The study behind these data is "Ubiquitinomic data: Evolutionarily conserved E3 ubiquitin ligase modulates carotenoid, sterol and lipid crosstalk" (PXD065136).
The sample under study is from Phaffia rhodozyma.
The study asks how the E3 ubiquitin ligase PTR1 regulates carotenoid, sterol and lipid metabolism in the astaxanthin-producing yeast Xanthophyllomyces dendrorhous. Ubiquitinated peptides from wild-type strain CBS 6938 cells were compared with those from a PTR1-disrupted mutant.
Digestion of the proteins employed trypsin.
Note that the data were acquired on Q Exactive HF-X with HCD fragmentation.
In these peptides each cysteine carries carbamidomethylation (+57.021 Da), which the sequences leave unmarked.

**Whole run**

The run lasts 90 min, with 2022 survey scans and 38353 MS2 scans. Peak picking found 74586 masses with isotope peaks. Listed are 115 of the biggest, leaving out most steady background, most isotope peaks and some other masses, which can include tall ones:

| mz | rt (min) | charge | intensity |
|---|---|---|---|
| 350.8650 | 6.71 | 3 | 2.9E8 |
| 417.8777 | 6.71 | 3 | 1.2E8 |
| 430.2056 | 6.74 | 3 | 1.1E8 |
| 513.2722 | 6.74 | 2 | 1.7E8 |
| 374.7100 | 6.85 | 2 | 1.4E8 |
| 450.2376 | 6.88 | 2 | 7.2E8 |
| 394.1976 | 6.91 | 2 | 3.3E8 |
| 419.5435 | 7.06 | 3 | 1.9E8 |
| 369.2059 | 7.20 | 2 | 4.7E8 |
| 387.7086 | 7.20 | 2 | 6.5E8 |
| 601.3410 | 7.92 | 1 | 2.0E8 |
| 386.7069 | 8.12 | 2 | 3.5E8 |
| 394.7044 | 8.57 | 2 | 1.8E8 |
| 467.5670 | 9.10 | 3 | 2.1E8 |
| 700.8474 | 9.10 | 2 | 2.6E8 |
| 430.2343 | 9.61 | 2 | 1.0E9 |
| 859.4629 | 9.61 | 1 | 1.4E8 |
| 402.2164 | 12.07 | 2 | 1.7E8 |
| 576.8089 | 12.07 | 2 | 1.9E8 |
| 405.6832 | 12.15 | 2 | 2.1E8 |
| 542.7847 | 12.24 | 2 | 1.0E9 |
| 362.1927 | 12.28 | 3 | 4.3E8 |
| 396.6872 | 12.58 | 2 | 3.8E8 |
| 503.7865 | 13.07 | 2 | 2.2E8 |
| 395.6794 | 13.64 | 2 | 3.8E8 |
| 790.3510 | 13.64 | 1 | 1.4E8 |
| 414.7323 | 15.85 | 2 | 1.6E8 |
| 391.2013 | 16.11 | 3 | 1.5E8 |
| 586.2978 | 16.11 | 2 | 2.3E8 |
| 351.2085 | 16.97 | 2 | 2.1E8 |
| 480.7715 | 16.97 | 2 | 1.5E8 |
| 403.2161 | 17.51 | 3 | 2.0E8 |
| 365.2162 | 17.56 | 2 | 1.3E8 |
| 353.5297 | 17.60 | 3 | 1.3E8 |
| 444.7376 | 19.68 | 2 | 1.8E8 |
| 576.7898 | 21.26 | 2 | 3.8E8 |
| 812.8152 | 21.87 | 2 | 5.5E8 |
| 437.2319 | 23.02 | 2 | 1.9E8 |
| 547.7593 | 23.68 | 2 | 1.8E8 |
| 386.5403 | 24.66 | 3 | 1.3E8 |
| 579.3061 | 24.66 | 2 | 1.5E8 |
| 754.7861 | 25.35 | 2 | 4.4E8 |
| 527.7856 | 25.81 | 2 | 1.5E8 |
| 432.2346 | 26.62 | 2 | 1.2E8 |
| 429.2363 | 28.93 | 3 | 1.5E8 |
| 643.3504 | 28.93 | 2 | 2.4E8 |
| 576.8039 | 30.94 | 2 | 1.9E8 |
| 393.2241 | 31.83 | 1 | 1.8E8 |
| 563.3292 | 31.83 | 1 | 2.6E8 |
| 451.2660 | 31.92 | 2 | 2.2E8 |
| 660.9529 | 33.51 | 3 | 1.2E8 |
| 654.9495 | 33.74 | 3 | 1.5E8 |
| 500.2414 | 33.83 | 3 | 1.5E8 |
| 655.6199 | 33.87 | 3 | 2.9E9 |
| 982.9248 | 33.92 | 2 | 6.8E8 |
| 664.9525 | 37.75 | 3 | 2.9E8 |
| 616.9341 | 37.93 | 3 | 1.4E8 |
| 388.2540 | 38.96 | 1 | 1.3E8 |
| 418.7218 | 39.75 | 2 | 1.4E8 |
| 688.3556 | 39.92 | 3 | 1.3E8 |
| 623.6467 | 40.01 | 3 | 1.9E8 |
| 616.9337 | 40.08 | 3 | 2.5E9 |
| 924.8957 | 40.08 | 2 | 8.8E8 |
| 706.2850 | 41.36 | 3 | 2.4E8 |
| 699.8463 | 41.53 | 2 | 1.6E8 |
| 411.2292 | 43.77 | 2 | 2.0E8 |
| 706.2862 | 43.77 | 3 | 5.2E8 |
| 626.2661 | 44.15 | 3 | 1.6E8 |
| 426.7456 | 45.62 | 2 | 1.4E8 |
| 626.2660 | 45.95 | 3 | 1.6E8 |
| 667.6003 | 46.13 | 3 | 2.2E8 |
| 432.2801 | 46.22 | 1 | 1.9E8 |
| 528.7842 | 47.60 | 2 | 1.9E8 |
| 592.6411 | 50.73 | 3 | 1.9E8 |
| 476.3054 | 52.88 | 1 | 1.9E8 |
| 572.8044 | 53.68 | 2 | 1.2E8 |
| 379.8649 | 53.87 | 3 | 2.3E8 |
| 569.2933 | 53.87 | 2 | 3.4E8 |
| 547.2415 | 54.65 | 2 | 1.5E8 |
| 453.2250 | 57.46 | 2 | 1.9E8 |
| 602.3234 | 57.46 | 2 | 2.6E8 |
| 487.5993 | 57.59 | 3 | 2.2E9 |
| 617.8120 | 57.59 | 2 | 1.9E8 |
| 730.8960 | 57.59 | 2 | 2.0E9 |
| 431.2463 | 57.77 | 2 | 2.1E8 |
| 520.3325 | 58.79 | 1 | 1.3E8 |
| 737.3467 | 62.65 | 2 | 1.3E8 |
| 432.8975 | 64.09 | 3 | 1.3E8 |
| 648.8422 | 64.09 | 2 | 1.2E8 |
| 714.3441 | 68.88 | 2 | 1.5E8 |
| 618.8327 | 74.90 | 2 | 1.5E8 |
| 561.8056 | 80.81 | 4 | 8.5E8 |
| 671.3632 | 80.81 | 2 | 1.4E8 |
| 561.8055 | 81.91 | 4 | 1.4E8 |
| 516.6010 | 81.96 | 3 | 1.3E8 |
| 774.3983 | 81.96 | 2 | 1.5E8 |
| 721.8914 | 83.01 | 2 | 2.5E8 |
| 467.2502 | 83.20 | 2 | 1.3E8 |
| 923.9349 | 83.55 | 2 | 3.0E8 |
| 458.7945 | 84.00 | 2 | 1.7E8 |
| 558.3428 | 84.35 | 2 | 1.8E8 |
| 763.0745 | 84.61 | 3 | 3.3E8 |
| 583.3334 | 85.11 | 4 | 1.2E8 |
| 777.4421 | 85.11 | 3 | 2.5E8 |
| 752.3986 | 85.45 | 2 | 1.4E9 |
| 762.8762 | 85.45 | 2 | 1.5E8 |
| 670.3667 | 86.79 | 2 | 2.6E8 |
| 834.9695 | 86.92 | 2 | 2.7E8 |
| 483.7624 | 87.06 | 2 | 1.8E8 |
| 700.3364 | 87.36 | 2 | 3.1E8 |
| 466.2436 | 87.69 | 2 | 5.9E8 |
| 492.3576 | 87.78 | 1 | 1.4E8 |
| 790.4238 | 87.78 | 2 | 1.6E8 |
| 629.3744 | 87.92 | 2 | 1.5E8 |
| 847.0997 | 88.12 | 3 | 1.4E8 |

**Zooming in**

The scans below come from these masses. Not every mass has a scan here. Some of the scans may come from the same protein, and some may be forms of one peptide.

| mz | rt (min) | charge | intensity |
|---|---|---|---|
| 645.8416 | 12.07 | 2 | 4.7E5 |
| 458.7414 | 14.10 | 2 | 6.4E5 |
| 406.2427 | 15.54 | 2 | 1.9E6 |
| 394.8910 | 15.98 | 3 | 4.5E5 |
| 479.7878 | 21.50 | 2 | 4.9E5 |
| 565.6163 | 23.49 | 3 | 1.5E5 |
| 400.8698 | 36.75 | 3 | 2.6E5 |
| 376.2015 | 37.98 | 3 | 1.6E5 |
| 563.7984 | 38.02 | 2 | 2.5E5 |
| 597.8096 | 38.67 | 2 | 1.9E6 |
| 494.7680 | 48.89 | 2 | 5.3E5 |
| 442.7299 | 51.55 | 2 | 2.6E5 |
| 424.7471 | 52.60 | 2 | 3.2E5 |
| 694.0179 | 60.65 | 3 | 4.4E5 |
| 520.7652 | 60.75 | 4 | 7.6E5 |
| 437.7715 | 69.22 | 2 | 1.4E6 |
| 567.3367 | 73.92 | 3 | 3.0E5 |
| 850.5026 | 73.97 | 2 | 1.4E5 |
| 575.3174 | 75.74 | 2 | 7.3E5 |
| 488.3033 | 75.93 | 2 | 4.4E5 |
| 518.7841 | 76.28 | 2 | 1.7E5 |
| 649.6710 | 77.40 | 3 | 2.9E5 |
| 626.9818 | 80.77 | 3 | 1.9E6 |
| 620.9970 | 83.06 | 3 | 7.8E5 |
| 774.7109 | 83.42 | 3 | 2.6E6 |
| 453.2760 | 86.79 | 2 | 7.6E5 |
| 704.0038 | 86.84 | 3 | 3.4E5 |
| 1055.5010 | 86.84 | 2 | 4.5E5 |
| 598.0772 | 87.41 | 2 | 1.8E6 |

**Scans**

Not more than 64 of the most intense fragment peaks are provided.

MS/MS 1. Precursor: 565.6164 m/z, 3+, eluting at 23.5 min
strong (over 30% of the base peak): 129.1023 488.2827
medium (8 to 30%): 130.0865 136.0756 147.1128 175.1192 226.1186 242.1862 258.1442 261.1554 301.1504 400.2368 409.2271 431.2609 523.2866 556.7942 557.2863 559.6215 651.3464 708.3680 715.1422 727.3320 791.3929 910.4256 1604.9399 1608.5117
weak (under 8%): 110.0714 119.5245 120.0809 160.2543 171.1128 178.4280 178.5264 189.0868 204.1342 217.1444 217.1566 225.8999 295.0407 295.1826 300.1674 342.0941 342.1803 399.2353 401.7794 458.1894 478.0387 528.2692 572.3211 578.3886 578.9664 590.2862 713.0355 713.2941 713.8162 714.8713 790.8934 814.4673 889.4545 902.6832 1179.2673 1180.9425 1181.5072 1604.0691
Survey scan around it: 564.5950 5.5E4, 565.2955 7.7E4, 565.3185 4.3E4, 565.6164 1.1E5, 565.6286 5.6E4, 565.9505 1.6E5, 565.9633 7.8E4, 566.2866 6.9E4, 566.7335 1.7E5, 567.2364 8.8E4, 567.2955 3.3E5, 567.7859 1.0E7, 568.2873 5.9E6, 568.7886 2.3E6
Fragment assignments:
y1 +K 147.1128
y2 +G 204.1342
y3 +G 261.1554
y5 +GL 431.2609
y6 +G 488.2827
y7 +Y 651.3464
y8 +G 708.3680
y10 +SD 910.4256
y14++ 727.3320
b2 +LK 242.1862
y1-H2O 129.1023
y1-NH3 130.0865
Y immonium 136.0756
Rank 1: LKGEK(gg)DSDGYGGLGGK (confidence 95%) or LK(gg)GEKDSDGYGGLGGK (confidence 5%)
The fragments leave the site open.
Source protein: COPII vesicle protein (A0A0F7SHF2, Phaffia rhodozyma)

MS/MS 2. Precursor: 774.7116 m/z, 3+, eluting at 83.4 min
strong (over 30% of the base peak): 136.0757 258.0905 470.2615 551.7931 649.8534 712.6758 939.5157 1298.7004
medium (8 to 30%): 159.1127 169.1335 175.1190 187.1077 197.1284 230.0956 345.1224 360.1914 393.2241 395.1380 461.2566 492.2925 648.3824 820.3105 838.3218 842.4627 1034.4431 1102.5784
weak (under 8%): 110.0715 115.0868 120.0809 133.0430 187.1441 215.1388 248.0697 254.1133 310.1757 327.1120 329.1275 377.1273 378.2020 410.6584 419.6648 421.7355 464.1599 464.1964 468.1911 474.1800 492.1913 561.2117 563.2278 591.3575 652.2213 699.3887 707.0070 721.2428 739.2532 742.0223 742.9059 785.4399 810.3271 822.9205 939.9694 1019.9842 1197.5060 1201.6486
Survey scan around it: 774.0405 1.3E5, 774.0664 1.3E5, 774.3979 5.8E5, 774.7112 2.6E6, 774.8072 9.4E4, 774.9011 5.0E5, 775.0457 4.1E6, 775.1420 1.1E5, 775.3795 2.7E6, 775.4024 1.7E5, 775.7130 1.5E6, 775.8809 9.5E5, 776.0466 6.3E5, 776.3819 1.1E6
Fragment assignments:
y1 +R 175.1190
y4 +AFV 492.2925
y5 +V 591.3575
y6 +G 648.3824
y7 +H 785.4399
y7++ 393.2241
y8 +G 842.4627
y8++ 421.7355
y9 +P 939.5157
y9++ 470.2615
y10 +Y 1102.5784
y10++ 551.7931
y11 +V 1201.6486
y12 +P 1298.7004
y12++ 649.8534
y13++ +V 699.3887
y14++ +S 742.9059
y15++ +C 822.9205
y17++ +SF 939.9694
y18++ +C 1019.9842
y19+++ +P 712.6758
b2 +VS 187.1077
b7 838.3218
b7-H2O 820.3105
a2 159.1127
a7 810.3271
int. VP-CO 169.1335
int. VP 197.1284
int. PC-CO 230.0956
int. CS 248.0697
int. PC 258.0905
int. SPC-H2O 327.1120
int. SPC 345.1224
int. PVY 360.1914
int. CSF-H2O 377.1273
int. CSF 395.1380
int. PCSF 492.1913
int. PCSFC 652.2213
int. PCSFCS 739.2532
H immonium 110.0715
F immonium 120.0809
C(cam) immonium 133.0430
Y immonium 136.0757
Rank 1: VSPCSFCSVPVYPGHGVAFVR (confidence 99%)
Source protein: Ribosome biogenesis protein RLP24 (A0A0F7SHN6, Phaffia rhodozyma)

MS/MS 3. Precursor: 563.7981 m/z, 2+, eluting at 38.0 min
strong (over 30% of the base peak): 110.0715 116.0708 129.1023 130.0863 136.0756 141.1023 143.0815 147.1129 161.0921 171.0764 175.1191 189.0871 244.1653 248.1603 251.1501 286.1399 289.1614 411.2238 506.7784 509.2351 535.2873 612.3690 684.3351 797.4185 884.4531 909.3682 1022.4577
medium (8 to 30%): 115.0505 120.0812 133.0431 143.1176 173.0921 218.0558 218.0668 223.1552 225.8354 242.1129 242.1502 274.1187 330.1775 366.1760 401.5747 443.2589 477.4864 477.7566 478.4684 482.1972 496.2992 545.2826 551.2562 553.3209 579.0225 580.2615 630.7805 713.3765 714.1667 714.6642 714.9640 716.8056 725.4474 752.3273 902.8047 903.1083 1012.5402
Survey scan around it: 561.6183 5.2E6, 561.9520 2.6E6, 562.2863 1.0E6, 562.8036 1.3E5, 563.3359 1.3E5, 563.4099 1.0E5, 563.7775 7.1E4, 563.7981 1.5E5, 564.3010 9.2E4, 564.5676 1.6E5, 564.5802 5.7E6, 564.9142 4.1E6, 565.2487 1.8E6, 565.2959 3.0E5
Fragment assignments:
y1 +K 147.1129
y2 +T 248.1603
y3 +Y 411.2238
y5 +SW 684.3351
y6 +I 797.4185
y7 +S 884.4531
b2 +K(gg)S 330.1775
b3 +I 443.2589
y1-H2O 129.1023
y1-NH3 130.0863
Y immonium 136.0756
Rank 1: K(gg)SISWYTK (confidence 99%)
Source protein: Extracellular protein SEL-1 and related proteins (A0A0F7SRE5, Phaffia rhodozyma)

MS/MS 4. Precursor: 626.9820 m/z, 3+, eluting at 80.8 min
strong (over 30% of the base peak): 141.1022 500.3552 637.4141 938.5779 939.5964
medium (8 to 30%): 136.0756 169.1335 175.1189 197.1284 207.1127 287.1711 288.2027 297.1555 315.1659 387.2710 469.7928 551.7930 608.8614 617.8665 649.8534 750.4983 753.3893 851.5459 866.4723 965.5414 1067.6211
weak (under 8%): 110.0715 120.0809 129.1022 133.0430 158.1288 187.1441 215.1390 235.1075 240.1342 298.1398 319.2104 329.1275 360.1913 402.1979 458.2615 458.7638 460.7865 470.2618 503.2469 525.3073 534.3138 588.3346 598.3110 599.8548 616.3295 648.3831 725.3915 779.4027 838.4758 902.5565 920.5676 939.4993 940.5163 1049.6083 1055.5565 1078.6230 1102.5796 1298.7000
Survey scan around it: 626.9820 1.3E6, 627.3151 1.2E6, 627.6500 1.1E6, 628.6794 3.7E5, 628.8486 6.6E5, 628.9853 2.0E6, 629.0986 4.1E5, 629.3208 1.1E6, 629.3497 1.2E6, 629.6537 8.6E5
Relative to scan 2, the neutral mass is about 443.19 Da lighter. Recurring here: scan 2's y1, y6, y9++, y10, y10++, y12 and y12++.
Fragment assignments:
y1 +R 175.1189
y6 648.3831
y9++ +PGH 470.2618
y10 +Y 1102.5796
y10++ 551.7930
y12 +PV 1298.7000
y12++ 649.8534
b2 +SF 235.1075
a2 207.1127
H immonium 110.0715
F immonium 120.0809
C(cam) immonium 133.0430
Y immonium 136.0756
Rank 1: SFCSVPVYPGHGVAFVR (confidence 80%)
Source protein: Ribosome biogenesis protein RLP24 (A0A0F7SHN6, Phaffia rhodozyma), if the peptide is right

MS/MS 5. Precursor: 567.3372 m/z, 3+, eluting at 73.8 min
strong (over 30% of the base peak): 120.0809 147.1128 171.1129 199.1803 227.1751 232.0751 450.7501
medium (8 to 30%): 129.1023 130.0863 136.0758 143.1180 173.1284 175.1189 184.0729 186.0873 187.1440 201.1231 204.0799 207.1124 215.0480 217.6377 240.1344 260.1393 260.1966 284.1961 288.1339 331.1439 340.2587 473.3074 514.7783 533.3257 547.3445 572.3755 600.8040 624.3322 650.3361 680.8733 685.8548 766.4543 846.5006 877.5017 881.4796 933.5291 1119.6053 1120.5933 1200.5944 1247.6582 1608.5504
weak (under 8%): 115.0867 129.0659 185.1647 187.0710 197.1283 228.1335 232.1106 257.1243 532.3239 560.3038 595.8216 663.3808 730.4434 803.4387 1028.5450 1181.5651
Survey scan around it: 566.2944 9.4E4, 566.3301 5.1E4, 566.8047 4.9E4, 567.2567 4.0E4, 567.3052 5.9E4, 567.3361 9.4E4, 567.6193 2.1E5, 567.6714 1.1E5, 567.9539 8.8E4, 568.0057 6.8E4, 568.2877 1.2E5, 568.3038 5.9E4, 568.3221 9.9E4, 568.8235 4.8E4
Fragment assignments:
y1 +K 147.1128
y2 +L 260.1966
y5 +STV 547.3445
y7 +GK(gg) 846.5006
y8 +S 933.5291
y10 +GE 1119.6053
y10++ 560.3038
y11++ +A 595.8216
y12 +G 1247.6582
y12++ 624.3322
y13++ +L 680.8733
b2 +LL 227.1751
b3 +L 340.2587
y1-H2O 129.1023
y1-NH3 130.0863
a2 199.1803
int. GAG 186.0873
int. LLG 284.1961
Rank 1: LLLLGAGESGK(gg)STVLK (confidence 99%)
Source protein: Guanine nucleotide-binding protein alpha-2 subunit (A0A0F7SHS9, Phaffia rhodozyma)
Probable co-eluting peptide: ACVAVGDFDGHVGLGVK (3+), giving b2 232.0751, b3 331.1439, y5 473.3074, y6 572.3755, y8 766.4543, y9 881.4796, y10 1028.5450, y12 1200.5944

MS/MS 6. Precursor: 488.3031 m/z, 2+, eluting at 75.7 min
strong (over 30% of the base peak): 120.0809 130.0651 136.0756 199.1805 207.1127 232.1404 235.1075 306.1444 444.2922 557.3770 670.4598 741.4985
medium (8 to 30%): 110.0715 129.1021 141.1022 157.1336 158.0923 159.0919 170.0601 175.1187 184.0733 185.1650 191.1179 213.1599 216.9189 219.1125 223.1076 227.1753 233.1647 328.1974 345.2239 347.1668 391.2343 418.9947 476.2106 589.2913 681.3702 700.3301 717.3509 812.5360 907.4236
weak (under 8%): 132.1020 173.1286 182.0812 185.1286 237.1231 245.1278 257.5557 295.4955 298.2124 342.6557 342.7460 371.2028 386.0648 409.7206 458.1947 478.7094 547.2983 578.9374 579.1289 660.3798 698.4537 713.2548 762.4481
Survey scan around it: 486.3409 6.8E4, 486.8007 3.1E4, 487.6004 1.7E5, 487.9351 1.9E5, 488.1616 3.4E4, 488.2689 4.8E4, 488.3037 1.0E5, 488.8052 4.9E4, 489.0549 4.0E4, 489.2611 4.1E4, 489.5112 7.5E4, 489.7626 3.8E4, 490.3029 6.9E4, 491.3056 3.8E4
Fragment assignments:
y1 +R 175.1187
y2 +G 232.1404
y3 +I 345.2239
y4 +V 444.2922
y5 +L 557.3770
y6 +I 670.4598
y7 +A 741.4985
y8 +A 812.5360
b2 +YA 235.1075
b3 +A 306.1444
y1-NH3 158.0923
y3-NH3 328.1974
a2 207.1127
int. AI-CO 157.1336
int. AI 185.1286
int. LV-CO 185.1650
int. IL-CO 199.1805
int. LV 213.1599
int. IL 227.1753
int. AIL 298.2124
Y immonium 136.0756
Rank 1: YAAILVIGR (confidence 99%)
Source protein: Nuclear transport regulator (A0A0F7SK61, Phaffia rhodozyma)

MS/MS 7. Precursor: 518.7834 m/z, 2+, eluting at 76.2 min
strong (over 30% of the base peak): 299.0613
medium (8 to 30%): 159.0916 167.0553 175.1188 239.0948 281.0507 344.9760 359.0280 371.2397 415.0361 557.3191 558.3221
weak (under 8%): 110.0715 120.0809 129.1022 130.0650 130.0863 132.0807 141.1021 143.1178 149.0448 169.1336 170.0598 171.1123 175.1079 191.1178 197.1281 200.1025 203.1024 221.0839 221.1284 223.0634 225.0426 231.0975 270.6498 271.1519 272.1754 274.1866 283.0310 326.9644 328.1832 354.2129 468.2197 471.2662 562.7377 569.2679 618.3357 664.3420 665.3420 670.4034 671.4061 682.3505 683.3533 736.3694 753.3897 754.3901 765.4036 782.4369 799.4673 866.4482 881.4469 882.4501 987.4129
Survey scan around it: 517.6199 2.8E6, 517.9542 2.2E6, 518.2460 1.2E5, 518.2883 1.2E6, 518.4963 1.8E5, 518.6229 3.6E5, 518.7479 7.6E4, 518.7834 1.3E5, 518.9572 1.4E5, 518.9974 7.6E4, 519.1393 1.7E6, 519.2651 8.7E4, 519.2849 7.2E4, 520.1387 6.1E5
Fragment assignments:
y1 +R 175.1188
y5 471.2662
y6 +F 618.3357
y7 +F 765.4036
y8 +T 866.4482
b2 +GI 171.1123
a2 143.1178
F immonium 120.0809
Rank 1: GITFFGPAAR (confidence 90%)
Source protein: Nuclear transport regulator (A0A0F7SK61, Phaffia rhodozyma)
Probable co-eluting peptide: TTQHTLAQIWPVR (3+), giving b2 203.1024, y2 274.1866, y3 371.2397, b4 468.2197, y4 557.3191, b5 569.2679, y5 670.4034, b6 682.3505, b7 753.3897, b8 881.4469

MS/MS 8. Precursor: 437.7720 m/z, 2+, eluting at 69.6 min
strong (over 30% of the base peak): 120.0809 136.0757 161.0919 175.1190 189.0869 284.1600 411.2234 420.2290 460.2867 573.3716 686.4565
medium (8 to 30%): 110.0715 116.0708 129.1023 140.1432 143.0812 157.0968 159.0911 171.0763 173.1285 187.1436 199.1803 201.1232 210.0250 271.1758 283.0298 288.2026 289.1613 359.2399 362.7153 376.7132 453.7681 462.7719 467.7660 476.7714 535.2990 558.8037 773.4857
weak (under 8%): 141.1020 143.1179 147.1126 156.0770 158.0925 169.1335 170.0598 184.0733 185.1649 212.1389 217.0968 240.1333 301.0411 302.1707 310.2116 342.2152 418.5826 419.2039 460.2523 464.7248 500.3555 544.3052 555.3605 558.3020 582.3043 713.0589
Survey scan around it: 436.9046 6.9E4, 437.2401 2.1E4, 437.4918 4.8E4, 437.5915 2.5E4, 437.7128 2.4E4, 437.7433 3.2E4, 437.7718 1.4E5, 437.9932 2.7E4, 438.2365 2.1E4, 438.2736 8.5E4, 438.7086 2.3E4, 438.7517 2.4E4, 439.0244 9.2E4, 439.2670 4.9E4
Fragment assignments:
y1 +R 175.1190
y2 +L 288.2026
y3 +A 359.2399
y4 +T 460.2867
y5 +L 573.3716
y6 +L 686.4565
y7 +S 773.4857
b2 +TS 189.0869
b3 +L 302.1707
y1-NH3 158.0925
y2-NH3 271.1758
y3-NH3 342.2152
y5-H2O 555.3605
b2-H2O 171.0763
b3-H2O 284.1600
a2 161.0919
int. SL-CO 173.1285
int. SL 201.1232
Rank 1: TSLLTALR (confidence 99%)
Source protein: Nuclear transport regulator (A0A0F7SK61, Phaffia rhodozyma)

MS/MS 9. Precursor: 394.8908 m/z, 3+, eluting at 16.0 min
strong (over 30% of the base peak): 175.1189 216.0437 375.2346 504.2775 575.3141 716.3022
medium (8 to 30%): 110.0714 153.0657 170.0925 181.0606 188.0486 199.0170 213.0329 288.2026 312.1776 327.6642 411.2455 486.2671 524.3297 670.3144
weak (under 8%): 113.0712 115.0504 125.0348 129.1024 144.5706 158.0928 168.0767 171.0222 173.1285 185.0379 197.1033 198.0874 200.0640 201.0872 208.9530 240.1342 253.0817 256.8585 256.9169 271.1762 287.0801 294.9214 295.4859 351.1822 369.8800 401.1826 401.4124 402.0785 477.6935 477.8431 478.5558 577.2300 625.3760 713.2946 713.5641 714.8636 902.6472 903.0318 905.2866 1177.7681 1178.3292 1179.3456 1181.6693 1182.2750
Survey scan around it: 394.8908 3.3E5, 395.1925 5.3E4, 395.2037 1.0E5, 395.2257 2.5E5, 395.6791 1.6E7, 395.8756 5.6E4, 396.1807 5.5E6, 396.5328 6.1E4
Fragment assignments:
y1 +R 175.1189
y2 +H 312.1776
y3 +V 411.2455
y4 +I 524.3297
y5 +T 625.3760
y1-NH3 158.0928
H immonium 110.0714
Rank 1: EK(gg)SVTIVHR (confidence 80%)
Source protein: NADH-dehydrogenase (Ubiquinone) (A0A0F7SJS9, Phaffia rhodozyma), if the peptide is right

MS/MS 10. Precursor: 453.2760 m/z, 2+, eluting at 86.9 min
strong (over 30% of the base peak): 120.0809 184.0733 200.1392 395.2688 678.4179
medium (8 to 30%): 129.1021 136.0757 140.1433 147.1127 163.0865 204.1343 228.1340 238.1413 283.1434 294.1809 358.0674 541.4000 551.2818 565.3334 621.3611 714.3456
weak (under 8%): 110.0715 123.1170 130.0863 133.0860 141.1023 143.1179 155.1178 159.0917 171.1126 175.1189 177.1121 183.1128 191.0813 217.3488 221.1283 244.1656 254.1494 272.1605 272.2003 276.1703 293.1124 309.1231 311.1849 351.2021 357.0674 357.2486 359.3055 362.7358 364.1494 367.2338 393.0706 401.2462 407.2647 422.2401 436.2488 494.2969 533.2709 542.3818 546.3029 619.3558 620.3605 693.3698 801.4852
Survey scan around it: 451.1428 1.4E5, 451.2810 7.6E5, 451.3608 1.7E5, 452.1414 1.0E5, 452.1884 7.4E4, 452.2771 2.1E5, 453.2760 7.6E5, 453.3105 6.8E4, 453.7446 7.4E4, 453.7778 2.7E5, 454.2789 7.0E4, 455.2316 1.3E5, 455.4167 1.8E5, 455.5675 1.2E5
Fragment assignments:
y1 +K 147.1127
y2 +F 294.1809
y3 +I 407.2647
y4 +S 494.2969
y5 +A 565.3334
y6 +L 678.4179
b2 +NI 228.1340
y1-H2O 129.1021
y1-NH3 130.0863
y2-H2O 276.1703
a2 200.1392
int. LAS-H2O 254.1494
int. LAS 272.1605
F immonium 120.0809
Rank 1: NILASIFK (confidence 99%)
Source protein: NADH-dehydrogenase (Ubiquinone) (A0A0F7SJS9, Phaffia rhodozyma)

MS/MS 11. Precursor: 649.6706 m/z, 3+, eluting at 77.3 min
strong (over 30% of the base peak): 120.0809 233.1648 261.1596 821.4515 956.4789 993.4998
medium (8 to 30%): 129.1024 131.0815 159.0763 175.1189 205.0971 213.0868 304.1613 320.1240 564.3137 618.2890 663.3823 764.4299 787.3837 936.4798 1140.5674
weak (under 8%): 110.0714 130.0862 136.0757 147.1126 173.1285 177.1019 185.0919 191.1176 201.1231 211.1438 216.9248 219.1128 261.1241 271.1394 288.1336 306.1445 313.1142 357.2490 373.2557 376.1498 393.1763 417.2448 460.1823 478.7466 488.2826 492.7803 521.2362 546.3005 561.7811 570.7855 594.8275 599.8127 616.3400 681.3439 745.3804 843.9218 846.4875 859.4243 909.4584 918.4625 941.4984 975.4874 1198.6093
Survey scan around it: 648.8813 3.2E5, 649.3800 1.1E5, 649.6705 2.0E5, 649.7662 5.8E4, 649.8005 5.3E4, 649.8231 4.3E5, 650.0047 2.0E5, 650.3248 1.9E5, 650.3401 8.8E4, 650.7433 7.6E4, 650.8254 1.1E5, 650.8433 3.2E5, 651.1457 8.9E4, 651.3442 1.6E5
Fragment assignments:
y1 +R 175.1189
y3 +VV 373.2557
y4 +D 488.2826
y5 +Q 616.3400
y6 +E 745.3804
y7 +N 859.4243
y8 +P 956.4789
y8++ 478.7466
y9 +K(gg) 1198.6093
y9++ 599.8127
y10++ +Y 681.3439
y12++ +PD 787.3837
y13++ +L 843.9218
b2 +LF 261.1596
a2 233.1648
int. PD-CO 185.0919
int. LP 211.1438
int. PD 213.0868
int. PDY 376.1498
int. DYK(gg) 521.2362
int. PDYK(gg) 618.2890
F immonium 120.0809
Y immonium 136.0757
Rank 1: LFLPDYK(gg)PNEQDVVR (confidence 99%)
Source protein: Guanine nucleotide-binding protein alpha-2 subunit (A0A0F7SHS9, Phaffia rhodozyma)
Probable co-eluting peptide: SAFGDGTVFIER (2+), giving b2 159.0763, y2 304.1613, b3 306.1445, y3 417.2448, y4 564.3137, y5 663.3823, y6 764.4299, y7 821.4515, y8 936.4798, y9 993.4998, y10 1140.5674

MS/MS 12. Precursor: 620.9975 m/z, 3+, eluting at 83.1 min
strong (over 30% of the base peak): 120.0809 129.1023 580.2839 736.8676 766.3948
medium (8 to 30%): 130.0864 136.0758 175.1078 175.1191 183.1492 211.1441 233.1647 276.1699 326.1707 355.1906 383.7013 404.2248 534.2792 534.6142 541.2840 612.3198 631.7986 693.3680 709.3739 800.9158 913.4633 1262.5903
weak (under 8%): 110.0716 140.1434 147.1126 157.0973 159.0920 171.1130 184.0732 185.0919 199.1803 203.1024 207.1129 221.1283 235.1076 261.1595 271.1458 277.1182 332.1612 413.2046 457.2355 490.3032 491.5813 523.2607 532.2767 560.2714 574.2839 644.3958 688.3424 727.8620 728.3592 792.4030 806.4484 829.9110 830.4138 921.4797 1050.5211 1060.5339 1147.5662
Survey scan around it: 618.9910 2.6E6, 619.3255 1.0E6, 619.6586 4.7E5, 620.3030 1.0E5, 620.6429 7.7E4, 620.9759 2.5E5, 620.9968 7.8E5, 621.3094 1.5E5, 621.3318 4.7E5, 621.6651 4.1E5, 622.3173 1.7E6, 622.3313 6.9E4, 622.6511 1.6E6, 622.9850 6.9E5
Fragment assignments:
y1 +R 175.1191
y2 +T 276.1699
y3 +Q 404.2248
y4 +H 541.2840
y4++ 271.1458
y5 +A 612.3198
y6 +P 709.3739
y6++ 355.1906
y7 +G 766.3948
y7++ 383.7013
y8 +F 913.4633
y8++ 457.2355
y9 +F 1060.5339
y10 +S 1147.5662
y10++ 574.2839
y11 +D 1262.5903
y11++ 631.7986
y12++ +L 688.3424
y13++ +P 736.8676
y13+++ 491.5813
y14++ +K 800.9158
y14+++ 534.2792
b2 +IF 261.1595
y13-H2O++ 727.8620
y13-NH3++ 728.3592
y14-NH3++ 792.4030
a2 233.1647
int. PL-CO 183.1492
int. SF-CO 207.1129
int. PL 211.1441
int. SF 235.1076
int. PLD 326.1707
int. PLDS 413.2046
int. PLDSF 560.2714
H immonium 110.0716
F immonium 120.0809
y14+++ isotope 534.6142
Rank 1: IFKPLDSFFGPAHQTR (confidence 99%)
Source protein: NADH-dehydrogenase (Ubiquinone) (A0A0F7SJS9, Phaffia rhodozyma)

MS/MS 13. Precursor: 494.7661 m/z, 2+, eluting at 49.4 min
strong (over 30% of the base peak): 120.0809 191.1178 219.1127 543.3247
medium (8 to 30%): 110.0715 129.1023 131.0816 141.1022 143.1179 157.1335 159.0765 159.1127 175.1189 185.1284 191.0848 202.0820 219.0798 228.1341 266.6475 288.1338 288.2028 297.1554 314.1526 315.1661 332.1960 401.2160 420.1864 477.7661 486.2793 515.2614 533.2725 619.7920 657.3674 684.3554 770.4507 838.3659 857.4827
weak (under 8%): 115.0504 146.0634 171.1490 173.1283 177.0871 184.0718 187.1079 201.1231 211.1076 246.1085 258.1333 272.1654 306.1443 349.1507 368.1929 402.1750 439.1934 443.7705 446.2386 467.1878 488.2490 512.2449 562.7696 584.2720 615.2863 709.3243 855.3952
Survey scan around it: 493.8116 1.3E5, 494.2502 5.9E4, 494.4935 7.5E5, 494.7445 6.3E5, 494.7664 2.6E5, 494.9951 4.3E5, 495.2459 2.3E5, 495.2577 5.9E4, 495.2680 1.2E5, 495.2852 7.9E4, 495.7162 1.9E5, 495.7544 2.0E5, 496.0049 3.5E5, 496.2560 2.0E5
Fragment assignments:
y1 +R 175.1189
y5 543.3247
y5++ 272.1654
y6 +N 657.3674
y7 +I 770.4507
y8 +S 857.4827
b2 +MS 219.0798
b3-H2O 314.1526
a2 191.0848
Rank 1: MSINPSLAR (confidence 99%)
Source protein: Ribosome biogenesis protein RLP24 (A0A0F7SHN6, Phaffia rhodozyma)

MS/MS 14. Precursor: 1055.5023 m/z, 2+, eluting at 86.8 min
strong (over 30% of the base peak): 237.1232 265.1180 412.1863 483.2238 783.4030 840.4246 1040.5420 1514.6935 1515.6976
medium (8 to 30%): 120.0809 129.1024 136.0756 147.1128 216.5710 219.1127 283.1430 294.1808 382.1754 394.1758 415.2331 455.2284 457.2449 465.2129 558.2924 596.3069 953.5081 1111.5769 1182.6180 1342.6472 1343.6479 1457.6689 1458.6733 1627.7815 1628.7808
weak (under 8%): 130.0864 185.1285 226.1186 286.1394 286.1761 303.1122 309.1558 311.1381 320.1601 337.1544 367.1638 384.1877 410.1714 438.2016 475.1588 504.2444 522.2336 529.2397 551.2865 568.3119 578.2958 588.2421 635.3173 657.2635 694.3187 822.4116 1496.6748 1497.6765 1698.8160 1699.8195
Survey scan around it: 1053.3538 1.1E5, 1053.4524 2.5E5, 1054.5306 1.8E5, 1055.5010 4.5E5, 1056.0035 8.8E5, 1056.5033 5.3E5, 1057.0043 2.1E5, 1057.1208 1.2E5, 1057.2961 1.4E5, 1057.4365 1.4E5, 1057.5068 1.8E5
Fragment assignments:
y1 +K 147.1128
y2 +F 294.1808
y3 +Y 457.2449
y4 +T 558.2924
y6 +PQ 783.4030
y7 +G 840.4246
y8 +L 953.5081
y9 +S 1040.5420
y10 +A 1111.5769
y11 +A 1182.6180
y12 +C 1342.6472
y13 +D 1457.6689
y14 +G 1514.6935
y15 +I 1627.7815
y16 +A 1698.8160
b2 +TY 265.1180
b3 +F 412.1863
b4 +A 483.2238
b5 +I 596.3069
y1-H2O 129.1024
y1-NH3 130.0864
y7-H2O 822.4116
y14-H2O 1496.6748
y14-NH3 1497.6765
b3-H2O 394.1758
b4-H2O 465.2129
b5-H2O 578.2958
b6-H2O 635.3173
a2 237.1232
a3 384.1877
a4 455.2284
a5 568.3119
int. AI 185.1285
int. FA 219.1127
int. PQ 226.1186
int. YF-CO 283.1430
int. IGD 286.1394
int. CAA 303.1122
int. YF 311.1381
int. YFA 382.1754
F immonium 120.0809
Y immonium 136.0756
y12 isotope 1343.6479
y13 isotope 1458.6733
y14 isotope 1515.6976
y15 isotope 1628.7808
y16 isotope 1699.8195
Rank 1: TYFAIGDCAASLGPQTYFK (confidence 99%)
Source protein: NADH-dehydrogenase (Ubiquinone) (A0A0F7SJS9, Phaffia rhodozyma)

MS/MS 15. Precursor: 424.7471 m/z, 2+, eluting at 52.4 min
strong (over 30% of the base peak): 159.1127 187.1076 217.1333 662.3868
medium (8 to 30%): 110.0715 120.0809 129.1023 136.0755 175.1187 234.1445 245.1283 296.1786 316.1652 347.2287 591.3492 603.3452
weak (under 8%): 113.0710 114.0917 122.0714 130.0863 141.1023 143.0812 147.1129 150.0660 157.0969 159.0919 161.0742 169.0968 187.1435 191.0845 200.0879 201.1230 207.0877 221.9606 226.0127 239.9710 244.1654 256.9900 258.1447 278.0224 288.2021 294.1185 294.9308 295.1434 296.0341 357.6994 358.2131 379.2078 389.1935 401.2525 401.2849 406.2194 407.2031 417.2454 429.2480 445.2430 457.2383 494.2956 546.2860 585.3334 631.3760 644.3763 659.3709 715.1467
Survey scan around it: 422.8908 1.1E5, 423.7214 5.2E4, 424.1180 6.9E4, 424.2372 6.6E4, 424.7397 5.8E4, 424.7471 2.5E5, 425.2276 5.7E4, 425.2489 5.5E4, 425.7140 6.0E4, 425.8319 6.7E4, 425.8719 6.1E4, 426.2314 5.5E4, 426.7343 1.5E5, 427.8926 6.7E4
Fragment assignments:
y1 +K 147.1129
y2 +S 234.1445
y3 +L 347.2287
y4 +F 494.2956
y5 +P 591.3492
y5++ 296.1786
y6 +A 662.3868
b2 +SV 187.1076
b3 +A 258.1447
y1-H2O 129.1023
y1-NH3 130.0863
y6-H2O 644.3763
b2-H2O 169.0968
a2 159.1127
int. LS 201.1230
int. PF-CO 217.1333
int. PF 245.1283
int. APF 316.1652
int. PFL 358.2131
int. APFL 429.2480
int. PFLS 445.2430
F immonium 120.0809
Rank 1: SVAPFLSK (confidence 99%)
Source protein: Uncharacterized conserved protein (A0A0F7SSX2, Phaffia rhodozyma)

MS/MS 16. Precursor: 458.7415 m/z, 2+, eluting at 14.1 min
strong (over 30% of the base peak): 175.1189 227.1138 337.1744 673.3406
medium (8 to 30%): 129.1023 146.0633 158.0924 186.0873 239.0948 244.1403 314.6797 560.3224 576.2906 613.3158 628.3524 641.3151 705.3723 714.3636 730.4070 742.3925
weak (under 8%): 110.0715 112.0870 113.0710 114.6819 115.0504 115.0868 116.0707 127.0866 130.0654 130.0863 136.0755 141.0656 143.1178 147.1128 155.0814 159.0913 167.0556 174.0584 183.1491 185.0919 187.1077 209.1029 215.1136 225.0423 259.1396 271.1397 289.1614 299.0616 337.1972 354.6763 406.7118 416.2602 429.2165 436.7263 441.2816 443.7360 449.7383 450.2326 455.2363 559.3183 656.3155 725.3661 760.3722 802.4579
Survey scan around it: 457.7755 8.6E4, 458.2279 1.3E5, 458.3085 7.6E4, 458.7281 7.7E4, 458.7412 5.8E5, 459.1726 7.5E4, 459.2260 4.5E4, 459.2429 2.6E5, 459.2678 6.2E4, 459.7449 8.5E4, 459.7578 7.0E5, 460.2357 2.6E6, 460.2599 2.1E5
Fragment assignments:
y1 +R 175.1189
y5 576.2906
y6 +P 673.3406
y6++ 337.1744
b2 +SR 244.1403
b5 +PGG 455.2363
b6 +W 641.3151
y1-NH3 158.0924
y2-NH3 259.1396
y6-NH3 656.3155
y7-NH3++ 406.7118
b2-NH3 227.1138
a6 613.3158
precursor-H2O++ 449.7383
precursor-NH3++ 450.2326
int. GG 115.0504
int. PG-CO 127.0866
int. PG 155.0814
R-NH3 immonium 112.0870
W immonium 159.0913
Rank 1: SRPGGWTR (confidence 99%)
Source protein: Uncharacterized conserved protein (A0A0F7SSX2, Phaffia rhodozyma)

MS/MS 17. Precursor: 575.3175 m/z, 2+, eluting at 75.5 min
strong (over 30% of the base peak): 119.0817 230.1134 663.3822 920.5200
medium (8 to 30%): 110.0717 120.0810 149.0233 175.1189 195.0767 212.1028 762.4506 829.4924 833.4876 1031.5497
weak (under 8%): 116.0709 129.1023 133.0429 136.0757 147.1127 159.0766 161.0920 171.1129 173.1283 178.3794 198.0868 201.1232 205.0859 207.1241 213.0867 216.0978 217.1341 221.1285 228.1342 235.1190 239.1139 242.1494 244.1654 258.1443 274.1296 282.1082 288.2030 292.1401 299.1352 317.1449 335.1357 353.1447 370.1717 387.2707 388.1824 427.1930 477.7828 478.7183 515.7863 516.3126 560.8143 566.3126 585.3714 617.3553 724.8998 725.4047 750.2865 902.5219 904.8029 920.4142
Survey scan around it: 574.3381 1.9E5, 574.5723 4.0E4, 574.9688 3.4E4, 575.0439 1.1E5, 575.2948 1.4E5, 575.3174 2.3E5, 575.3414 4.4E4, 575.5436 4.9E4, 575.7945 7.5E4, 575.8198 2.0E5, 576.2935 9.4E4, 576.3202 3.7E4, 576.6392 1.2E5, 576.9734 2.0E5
Fragment assignments:
y1 +R 175.1189
y2 +L 288.2030
y3 +V 387.2707
y4 +E 516.3126
y5 +F 663.3822
y6 +V 762.4506
y7 +A 833.4876
y8 +S 920.5200
b2 +TQ 230.1134
b3 +S 317.1449
b4 +A 388.1824
y9-NH3 1031.5497
y9-H2O++ 515.7863
b2-H2O 212.1028
b2-NH3 213.0867
b3-H2O 299.1352
b4-H2O 370.1717
precursor-H2O++ 566.3126
int. SA 159.0766
int. AV 171.1129
int. QS-H2O 198.0868
int. QS 216.0978
int. SAV 258.1443
F immonium 120.0810
Rank 1: TQSAVFEVLR (confidence 99%)
Source protein: Nuclear transport regulator (A0A0F7SK61, Phaffia rhodozyma)

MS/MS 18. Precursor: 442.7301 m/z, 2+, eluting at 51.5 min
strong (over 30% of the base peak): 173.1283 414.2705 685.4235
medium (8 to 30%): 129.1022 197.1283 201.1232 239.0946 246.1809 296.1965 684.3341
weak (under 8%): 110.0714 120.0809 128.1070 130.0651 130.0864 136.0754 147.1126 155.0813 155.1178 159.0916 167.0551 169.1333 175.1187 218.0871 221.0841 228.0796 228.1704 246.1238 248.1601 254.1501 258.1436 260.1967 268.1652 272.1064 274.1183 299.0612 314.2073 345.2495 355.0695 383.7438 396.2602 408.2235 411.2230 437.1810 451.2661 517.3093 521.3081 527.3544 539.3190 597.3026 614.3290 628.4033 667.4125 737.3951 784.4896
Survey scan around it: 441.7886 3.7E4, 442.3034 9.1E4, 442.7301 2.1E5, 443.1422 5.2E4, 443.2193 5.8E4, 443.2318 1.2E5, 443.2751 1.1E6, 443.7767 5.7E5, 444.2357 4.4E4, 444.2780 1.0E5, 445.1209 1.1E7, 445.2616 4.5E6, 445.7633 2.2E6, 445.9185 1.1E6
Against scan 3, the neutral mass is about 242.14 Da lighter. The peaks in common include that scan's y1, y2, y3 and y5. Shifted by that mass: that scan's b3 to 201.1232 (b2 here).
Fragment assignments:
y1 +K 147.1126
y2 +T 248.1601
y3 +Y 411.2230
y4 +W 597.3026
y5 +S 684.3341
b2 +SI 201.1232
y1-H2O 129.1022
y1-NH3 130.0864
a2 173.1283
int. SW-CO 246.1238
int. SW 274.1183
int. SWY 437.1810
Y immonium 136.0754
W immonium 159.0916
Rank 1: SISWYTK (confidence 98%)
Source protein: Extracellular protein SEL-1 and related proteins (A0A0F7SRE5, Phaffia rhodozyma)
Probable co-eluting peptide: TVGTLPGLK (2+), giving b3 258.1436, y2 260.1967, y4 414.2705, y5 527.3544, y6 628.4033, y7 685.4235, y8 784.4896

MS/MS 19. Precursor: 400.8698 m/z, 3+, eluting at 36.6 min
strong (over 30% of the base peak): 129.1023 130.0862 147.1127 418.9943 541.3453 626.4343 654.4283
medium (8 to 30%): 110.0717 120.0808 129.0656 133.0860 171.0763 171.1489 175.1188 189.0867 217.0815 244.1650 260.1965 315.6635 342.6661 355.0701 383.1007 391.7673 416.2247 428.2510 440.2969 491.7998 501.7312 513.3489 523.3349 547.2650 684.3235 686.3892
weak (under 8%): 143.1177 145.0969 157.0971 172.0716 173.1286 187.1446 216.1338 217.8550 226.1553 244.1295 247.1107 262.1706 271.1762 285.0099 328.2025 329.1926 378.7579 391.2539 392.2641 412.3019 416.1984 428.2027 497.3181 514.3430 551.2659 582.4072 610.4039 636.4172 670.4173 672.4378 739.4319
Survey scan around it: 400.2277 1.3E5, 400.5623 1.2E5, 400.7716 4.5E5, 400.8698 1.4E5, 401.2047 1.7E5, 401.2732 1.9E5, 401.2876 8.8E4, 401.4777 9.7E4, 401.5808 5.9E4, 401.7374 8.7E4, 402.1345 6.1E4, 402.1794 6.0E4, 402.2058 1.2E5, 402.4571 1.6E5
Fragment assignments:
y1 +R 175.1188
y3 +PG 329.1926
y4 +S 416.2247
y5 +M 547.2650
y6 +H 684.3235
y6++ 342.6661
y7++ +F 416.1984
y9++ +GN 501.7312
y10++ +V 551.2659
a2 171.1489
H immonium 110.0717
F immonium 120.0808
Rank 1: VVGNFHMSPGR (confidence 99%)
Source protein: COPII vesicle protein (A0A0F7SHF2, Phaffia rhodozyma)

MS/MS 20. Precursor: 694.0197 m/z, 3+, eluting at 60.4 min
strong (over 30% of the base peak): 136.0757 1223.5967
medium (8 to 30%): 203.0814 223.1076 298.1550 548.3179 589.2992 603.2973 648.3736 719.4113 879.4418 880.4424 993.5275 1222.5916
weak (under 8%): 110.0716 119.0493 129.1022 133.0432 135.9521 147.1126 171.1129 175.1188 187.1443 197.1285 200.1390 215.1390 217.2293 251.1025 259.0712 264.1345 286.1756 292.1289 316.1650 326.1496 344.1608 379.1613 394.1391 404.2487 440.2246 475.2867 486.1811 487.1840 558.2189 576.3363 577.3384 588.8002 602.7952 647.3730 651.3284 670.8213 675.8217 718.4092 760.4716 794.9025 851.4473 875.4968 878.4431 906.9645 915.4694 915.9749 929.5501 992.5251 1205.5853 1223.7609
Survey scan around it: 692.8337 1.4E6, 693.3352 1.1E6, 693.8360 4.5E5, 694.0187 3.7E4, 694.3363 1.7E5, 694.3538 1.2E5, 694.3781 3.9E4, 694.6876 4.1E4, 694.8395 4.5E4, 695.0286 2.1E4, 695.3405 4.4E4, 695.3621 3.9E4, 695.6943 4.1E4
Fragment assignments:
y1 +R 175.1188
y4 +PYL 548.3179
y6 +LV 760.4716
y7 +D 875.4968
y13++ 794.9025
y14++ +L 851.4473
y15++ +Q 915.4694
b2 +SY 251.1025
b3 +Q 379.1613
y15-NH3++ 906.9645
a2 223.1076
H immonium 110.0716
Y immonium 136.0757
y15++ isotope 915.9749
Rank 1: SYQLNSHHTHDLVPYLR (confidence 90%)
Source protein: COPII vesicle protein (A0A0F7SHF2, Phaffia rhodozyma)

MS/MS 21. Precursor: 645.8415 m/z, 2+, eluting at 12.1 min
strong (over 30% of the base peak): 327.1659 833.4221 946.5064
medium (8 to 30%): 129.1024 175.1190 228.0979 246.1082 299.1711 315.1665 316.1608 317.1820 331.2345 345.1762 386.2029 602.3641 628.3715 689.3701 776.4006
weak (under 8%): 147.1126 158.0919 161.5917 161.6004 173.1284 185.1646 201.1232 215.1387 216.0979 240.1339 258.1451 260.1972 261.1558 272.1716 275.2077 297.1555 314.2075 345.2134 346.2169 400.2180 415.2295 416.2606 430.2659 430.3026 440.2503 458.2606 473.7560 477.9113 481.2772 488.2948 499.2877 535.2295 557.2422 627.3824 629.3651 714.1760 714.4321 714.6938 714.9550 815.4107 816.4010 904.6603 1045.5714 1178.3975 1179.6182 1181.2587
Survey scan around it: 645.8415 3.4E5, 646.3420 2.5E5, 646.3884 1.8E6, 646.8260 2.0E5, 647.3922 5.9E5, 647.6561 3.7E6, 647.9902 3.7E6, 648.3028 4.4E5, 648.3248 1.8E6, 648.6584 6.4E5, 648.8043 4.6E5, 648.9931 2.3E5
Fragment assignments:
y1 +R 175.1190
y3 +AK(gg) 488.2948
y5 +SN 689.3701
y6 +S 776.4006
y7 +G 833.4221
y8 +I 946.5064
y8++ 473.7560
y9 +V 1045.5714
b3 +SGT 246.1082
b4 +V 345.1762
b5 +I 458.2606
y1-NH3 158.0919
y7-H2O 815.4107
y7-NH3 816.4010
b3-H2O 228.0979
b4-H2O 327.1659
b5-H2O 440.2503
a4 317.1820
a5 430.2659
int. TV-CO 173.1284
int. TV 201.1232
int. GTV-H2O 240.1339
int. GTV 258.1451
int. TVI 314.2075
Rank 1: SGTVIGSSNAK(gg)R (confidence 99%)
Source protein: Extracellular protein SEL-1 and related proteins (A0A0F7SRE5, Phaffia rhodozyma)

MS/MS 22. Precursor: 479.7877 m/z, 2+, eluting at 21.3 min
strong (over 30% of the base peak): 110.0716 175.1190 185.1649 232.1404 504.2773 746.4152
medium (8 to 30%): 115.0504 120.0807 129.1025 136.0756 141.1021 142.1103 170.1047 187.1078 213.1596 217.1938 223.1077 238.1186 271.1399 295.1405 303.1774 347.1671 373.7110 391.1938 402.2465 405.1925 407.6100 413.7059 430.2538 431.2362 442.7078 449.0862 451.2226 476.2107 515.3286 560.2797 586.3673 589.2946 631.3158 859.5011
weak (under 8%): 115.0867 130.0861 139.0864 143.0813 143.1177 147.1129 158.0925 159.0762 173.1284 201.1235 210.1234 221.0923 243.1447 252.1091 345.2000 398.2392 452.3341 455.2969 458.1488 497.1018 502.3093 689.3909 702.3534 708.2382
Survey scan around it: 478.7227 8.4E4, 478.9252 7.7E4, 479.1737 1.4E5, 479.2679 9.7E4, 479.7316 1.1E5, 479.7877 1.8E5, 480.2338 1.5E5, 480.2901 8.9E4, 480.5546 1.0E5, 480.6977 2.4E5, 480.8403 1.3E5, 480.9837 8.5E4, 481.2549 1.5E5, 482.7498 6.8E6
Fragment assignments:
y1 +R 175.1190
y3 +SE 391.1938
y4 +L 504.2773
y5 +K(gg) 746.4152
y5++ 373.7110
y6 +I 859.5011
y6++ 430.2538
b2 +VI 213.1596
b3 +K(gg) 455.2969
y1-NH3 158.0925
a2 185.1649
Rank 1: VIK(gg)LSER (confidence 99%)
Source protein: NADH-dehydrogenase (Ubiquinone) (A0A0F7SJS9, Phaffia rhodozyma)

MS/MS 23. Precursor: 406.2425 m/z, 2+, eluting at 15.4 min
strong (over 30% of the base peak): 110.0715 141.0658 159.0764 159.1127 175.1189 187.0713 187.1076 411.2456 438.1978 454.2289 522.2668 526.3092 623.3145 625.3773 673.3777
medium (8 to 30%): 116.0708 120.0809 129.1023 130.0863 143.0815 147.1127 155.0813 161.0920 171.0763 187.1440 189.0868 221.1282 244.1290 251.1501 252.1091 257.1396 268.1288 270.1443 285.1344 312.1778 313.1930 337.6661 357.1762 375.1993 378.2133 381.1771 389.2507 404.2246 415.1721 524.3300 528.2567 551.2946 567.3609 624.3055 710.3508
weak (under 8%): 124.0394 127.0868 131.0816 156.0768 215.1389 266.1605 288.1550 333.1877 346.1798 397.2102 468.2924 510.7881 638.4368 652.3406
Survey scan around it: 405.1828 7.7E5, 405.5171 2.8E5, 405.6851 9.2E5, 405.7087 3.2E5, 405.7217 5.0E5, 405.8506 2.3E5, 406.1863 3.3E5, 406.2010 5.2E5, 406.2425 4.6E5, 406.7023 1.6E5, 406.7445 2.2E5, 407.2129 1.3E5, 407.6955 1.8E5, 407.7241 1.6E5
Fragment assignments:
y1 +R 175.1189
y2 +H 312.1778
y3 +V 411.2456
y4 +I 524.3300
y5 +T 625.3773
y5++ 313.1930
b2 +SV 187.1076
b3 +T 288.1550
b3-H2O 270.1443
a2 159.1127
H immonium 110.0715
Rank 1: SVTIVHR (confidence 98%)
Source protein: NADH-dehydrogenase (Ubiquinone) (A0A0F7SJS9, Phaffia rhodozyma)

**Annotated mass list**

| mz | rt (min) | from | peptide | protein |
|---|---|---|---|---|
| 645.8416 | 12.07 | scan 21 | SGTVIGSSNAK(gg)R | Extracellular protein SEL-1 and related proteins (A0A0F7SRE5) |
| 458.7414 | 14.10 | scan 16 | SRPGGWTR | Uncharacterized conserved protein (A0A0F7SSX2) |
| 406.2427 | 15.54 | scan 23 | SVTIVHR | NADH-dehydrogenase (Ubiquinone) (A0A0F7SJS9) |
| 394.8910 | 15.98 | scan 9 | EK(gg)SVTIVHR (uncertain) | NADH-dehydrogenase (Ubiquinone) (A0A0F7SJS9), if the peptide is right |
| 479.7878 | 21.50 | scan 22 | VIK(gg)LSER | NADH-dehydrogenase (Ubiquinone) (A0A0F7SJS9) |
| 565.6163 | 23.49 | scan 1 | LKGEK(gg)DSDGYGGLGGK (site uncertain) | COPII vesicle protein (A0A0F7SHF2) |
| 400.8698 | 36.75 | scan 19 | VVGNFHMSPGR | COPII vesicle protein (A0A0F7SHF2) |
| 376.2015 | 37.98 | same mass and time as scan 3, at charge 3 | K(gg)SISWYTK | Extracellular protein SEL-1 and related proteins (A0A0F7SRE5) |
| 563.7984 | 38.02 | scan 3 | K(gg)SISWYTK | Extracellular protein SEL-1 and related proteins (A0A0F7SRE5) |
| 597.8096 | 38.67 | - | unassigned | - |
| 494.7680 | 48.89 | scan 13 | MSINPSLAR | Ribosome biogenesis protein RLP24 (A0A0F7SHN6) |
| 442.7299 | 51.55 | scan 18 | SISWYTK | Extracellular protein SEL-1 and related proteins (A0A0F7SRE5) |
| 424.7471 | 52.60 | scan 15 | SVAPFLSK | Uncharacterized conserved protein (A0A0F7SSX2) |
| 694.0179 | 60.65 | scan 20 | SYQLNSHHTHDLVPYLR | COPII vesicle protein (A0A0F7SHF2) |
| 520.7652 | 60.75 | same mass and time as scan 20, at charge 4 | SYQLNSHHTHDLVPYLR | COPII vesicle protein (A0A0F7SHF2) |
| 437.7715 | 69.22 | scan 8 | TSLLTALR | Nuclear transport regulator (A0A0F7SK61) |
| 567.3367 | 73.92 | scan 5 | LLLLGAGESGK(gg)STVLK | Guanine nucleotide-binding protein alpha-2 subunit (A0A0F7SHS9) |
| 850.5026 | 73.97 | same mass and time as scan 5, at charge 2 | LLLLGAGESGK(gg)STVLK | Guanine nucleotide-binding protein alpha-2 subunit (A0A0F7SHS9) |
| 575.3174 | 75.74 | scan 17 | TQSAVFEVLR | Nuclear transport regulator (A0A0F7SK61) |
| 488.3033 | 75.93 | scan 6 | YAAILVIGR | Nuclear transport regulator (A0A0F7SK61) |
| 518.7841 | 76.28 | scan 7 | GITFFGPAAR | Nuclear transport regulator (A0A0F7SK61) |
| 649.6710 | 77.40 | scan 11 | LFLPDYK(gg)PNEQDVVR | Guanine nucleotide-binding protein alpha-2 subunit (A0A0F7SHS9) |
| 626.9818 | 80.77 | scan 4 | SFCSVPVYPGHGVAFVR (uncertain) | Ribosome biogenesis protein RLP24 (A0A0F7SHN6), if the peptide is right |
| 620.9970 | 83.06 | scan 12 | IFKPLDSFFGPAHQTR | NADH-dehydrogenase (Ubiquinone) (A0A0F7SJS9) |
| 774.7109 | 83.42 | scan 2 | VSPCSFCSVPVYPGHGVAFVR | Ribosome biogenesis protein RLP24 (A0A0F7SHN6) |
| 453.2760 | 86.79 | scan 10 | NILASIFK | NADH-dehydrogenase (Ubiquinone) (A0A0F7SJS9) |
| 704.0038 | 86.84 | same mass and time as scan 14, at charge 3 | TYFAIGDCAASLGPQTYFK | NADH-dehydrogenase (Ubiquinone) (A0A0F7SJS9) |
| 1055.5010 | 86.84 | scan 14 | TYFAIGDCAASLGPQTYFK | NADH-dehydrogenase (Ubiquinone) (A0A0F7SJS9) |
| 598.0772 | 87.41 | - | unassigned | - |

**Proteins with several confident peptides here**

- Scans 1, 19 and 20: 3 peptides of COPII vesicle protein (A0A0F7SHF2, Phaffia rhodozyma). These scans cover residues 210-237 and 403-418 of its 420 residues.
- Scans 2 and 13: 2 peptides of Ribosome biogenesis protein RLP24 (A0A0F7SHN6, Phaffia rhodozyma). These scans cover residues 3-23 and 112-120 of its 196 residues. Scan 4 may belong here too.
- Scans 3, 18 and 21: 3 peptides of Extracellular protein SEL-1 and related proteins (A0A0F7SRE5, Phaffia rhodozyma). These scans cover residues 372-383 and 648-655 of its 747 residues.
- Scans 5 and 11: 2 peptides of Guanine nucleotide-binding protein alpha-2 subunit (A0A0F7SHS9, Phaffia rhodozyma). These scans cover residues 37-52 and 162-176 of its 355 residues.
- Scans 6, 7, 8 and 17: 4 peptides of Nuclear transport regulator (A0A0F7SK61, Phaffia rhodozyma). These scans cover residues 88-95, 228-237, 513-521 and 704-713 of its 996 residues.
- Scans 10, 12, 14, 22 and 23: 5 peptides of NADH-dehydrogenase (Ubiquinone) (A0A0F7SJS9, Phaffia rhodozyma). These scans cover residues 66-81, 90-96, 182-188, 295-313 and 324-331 of its 420 residues. Scan 9 may belong here too.
- Scans 15 and 16: 2 peptides of Uncharacterized conserved protein (A0A0F7SSX2, Phaffia rhodozyma). These scans cover residues 134-141 and 173-180 of its 409 residues.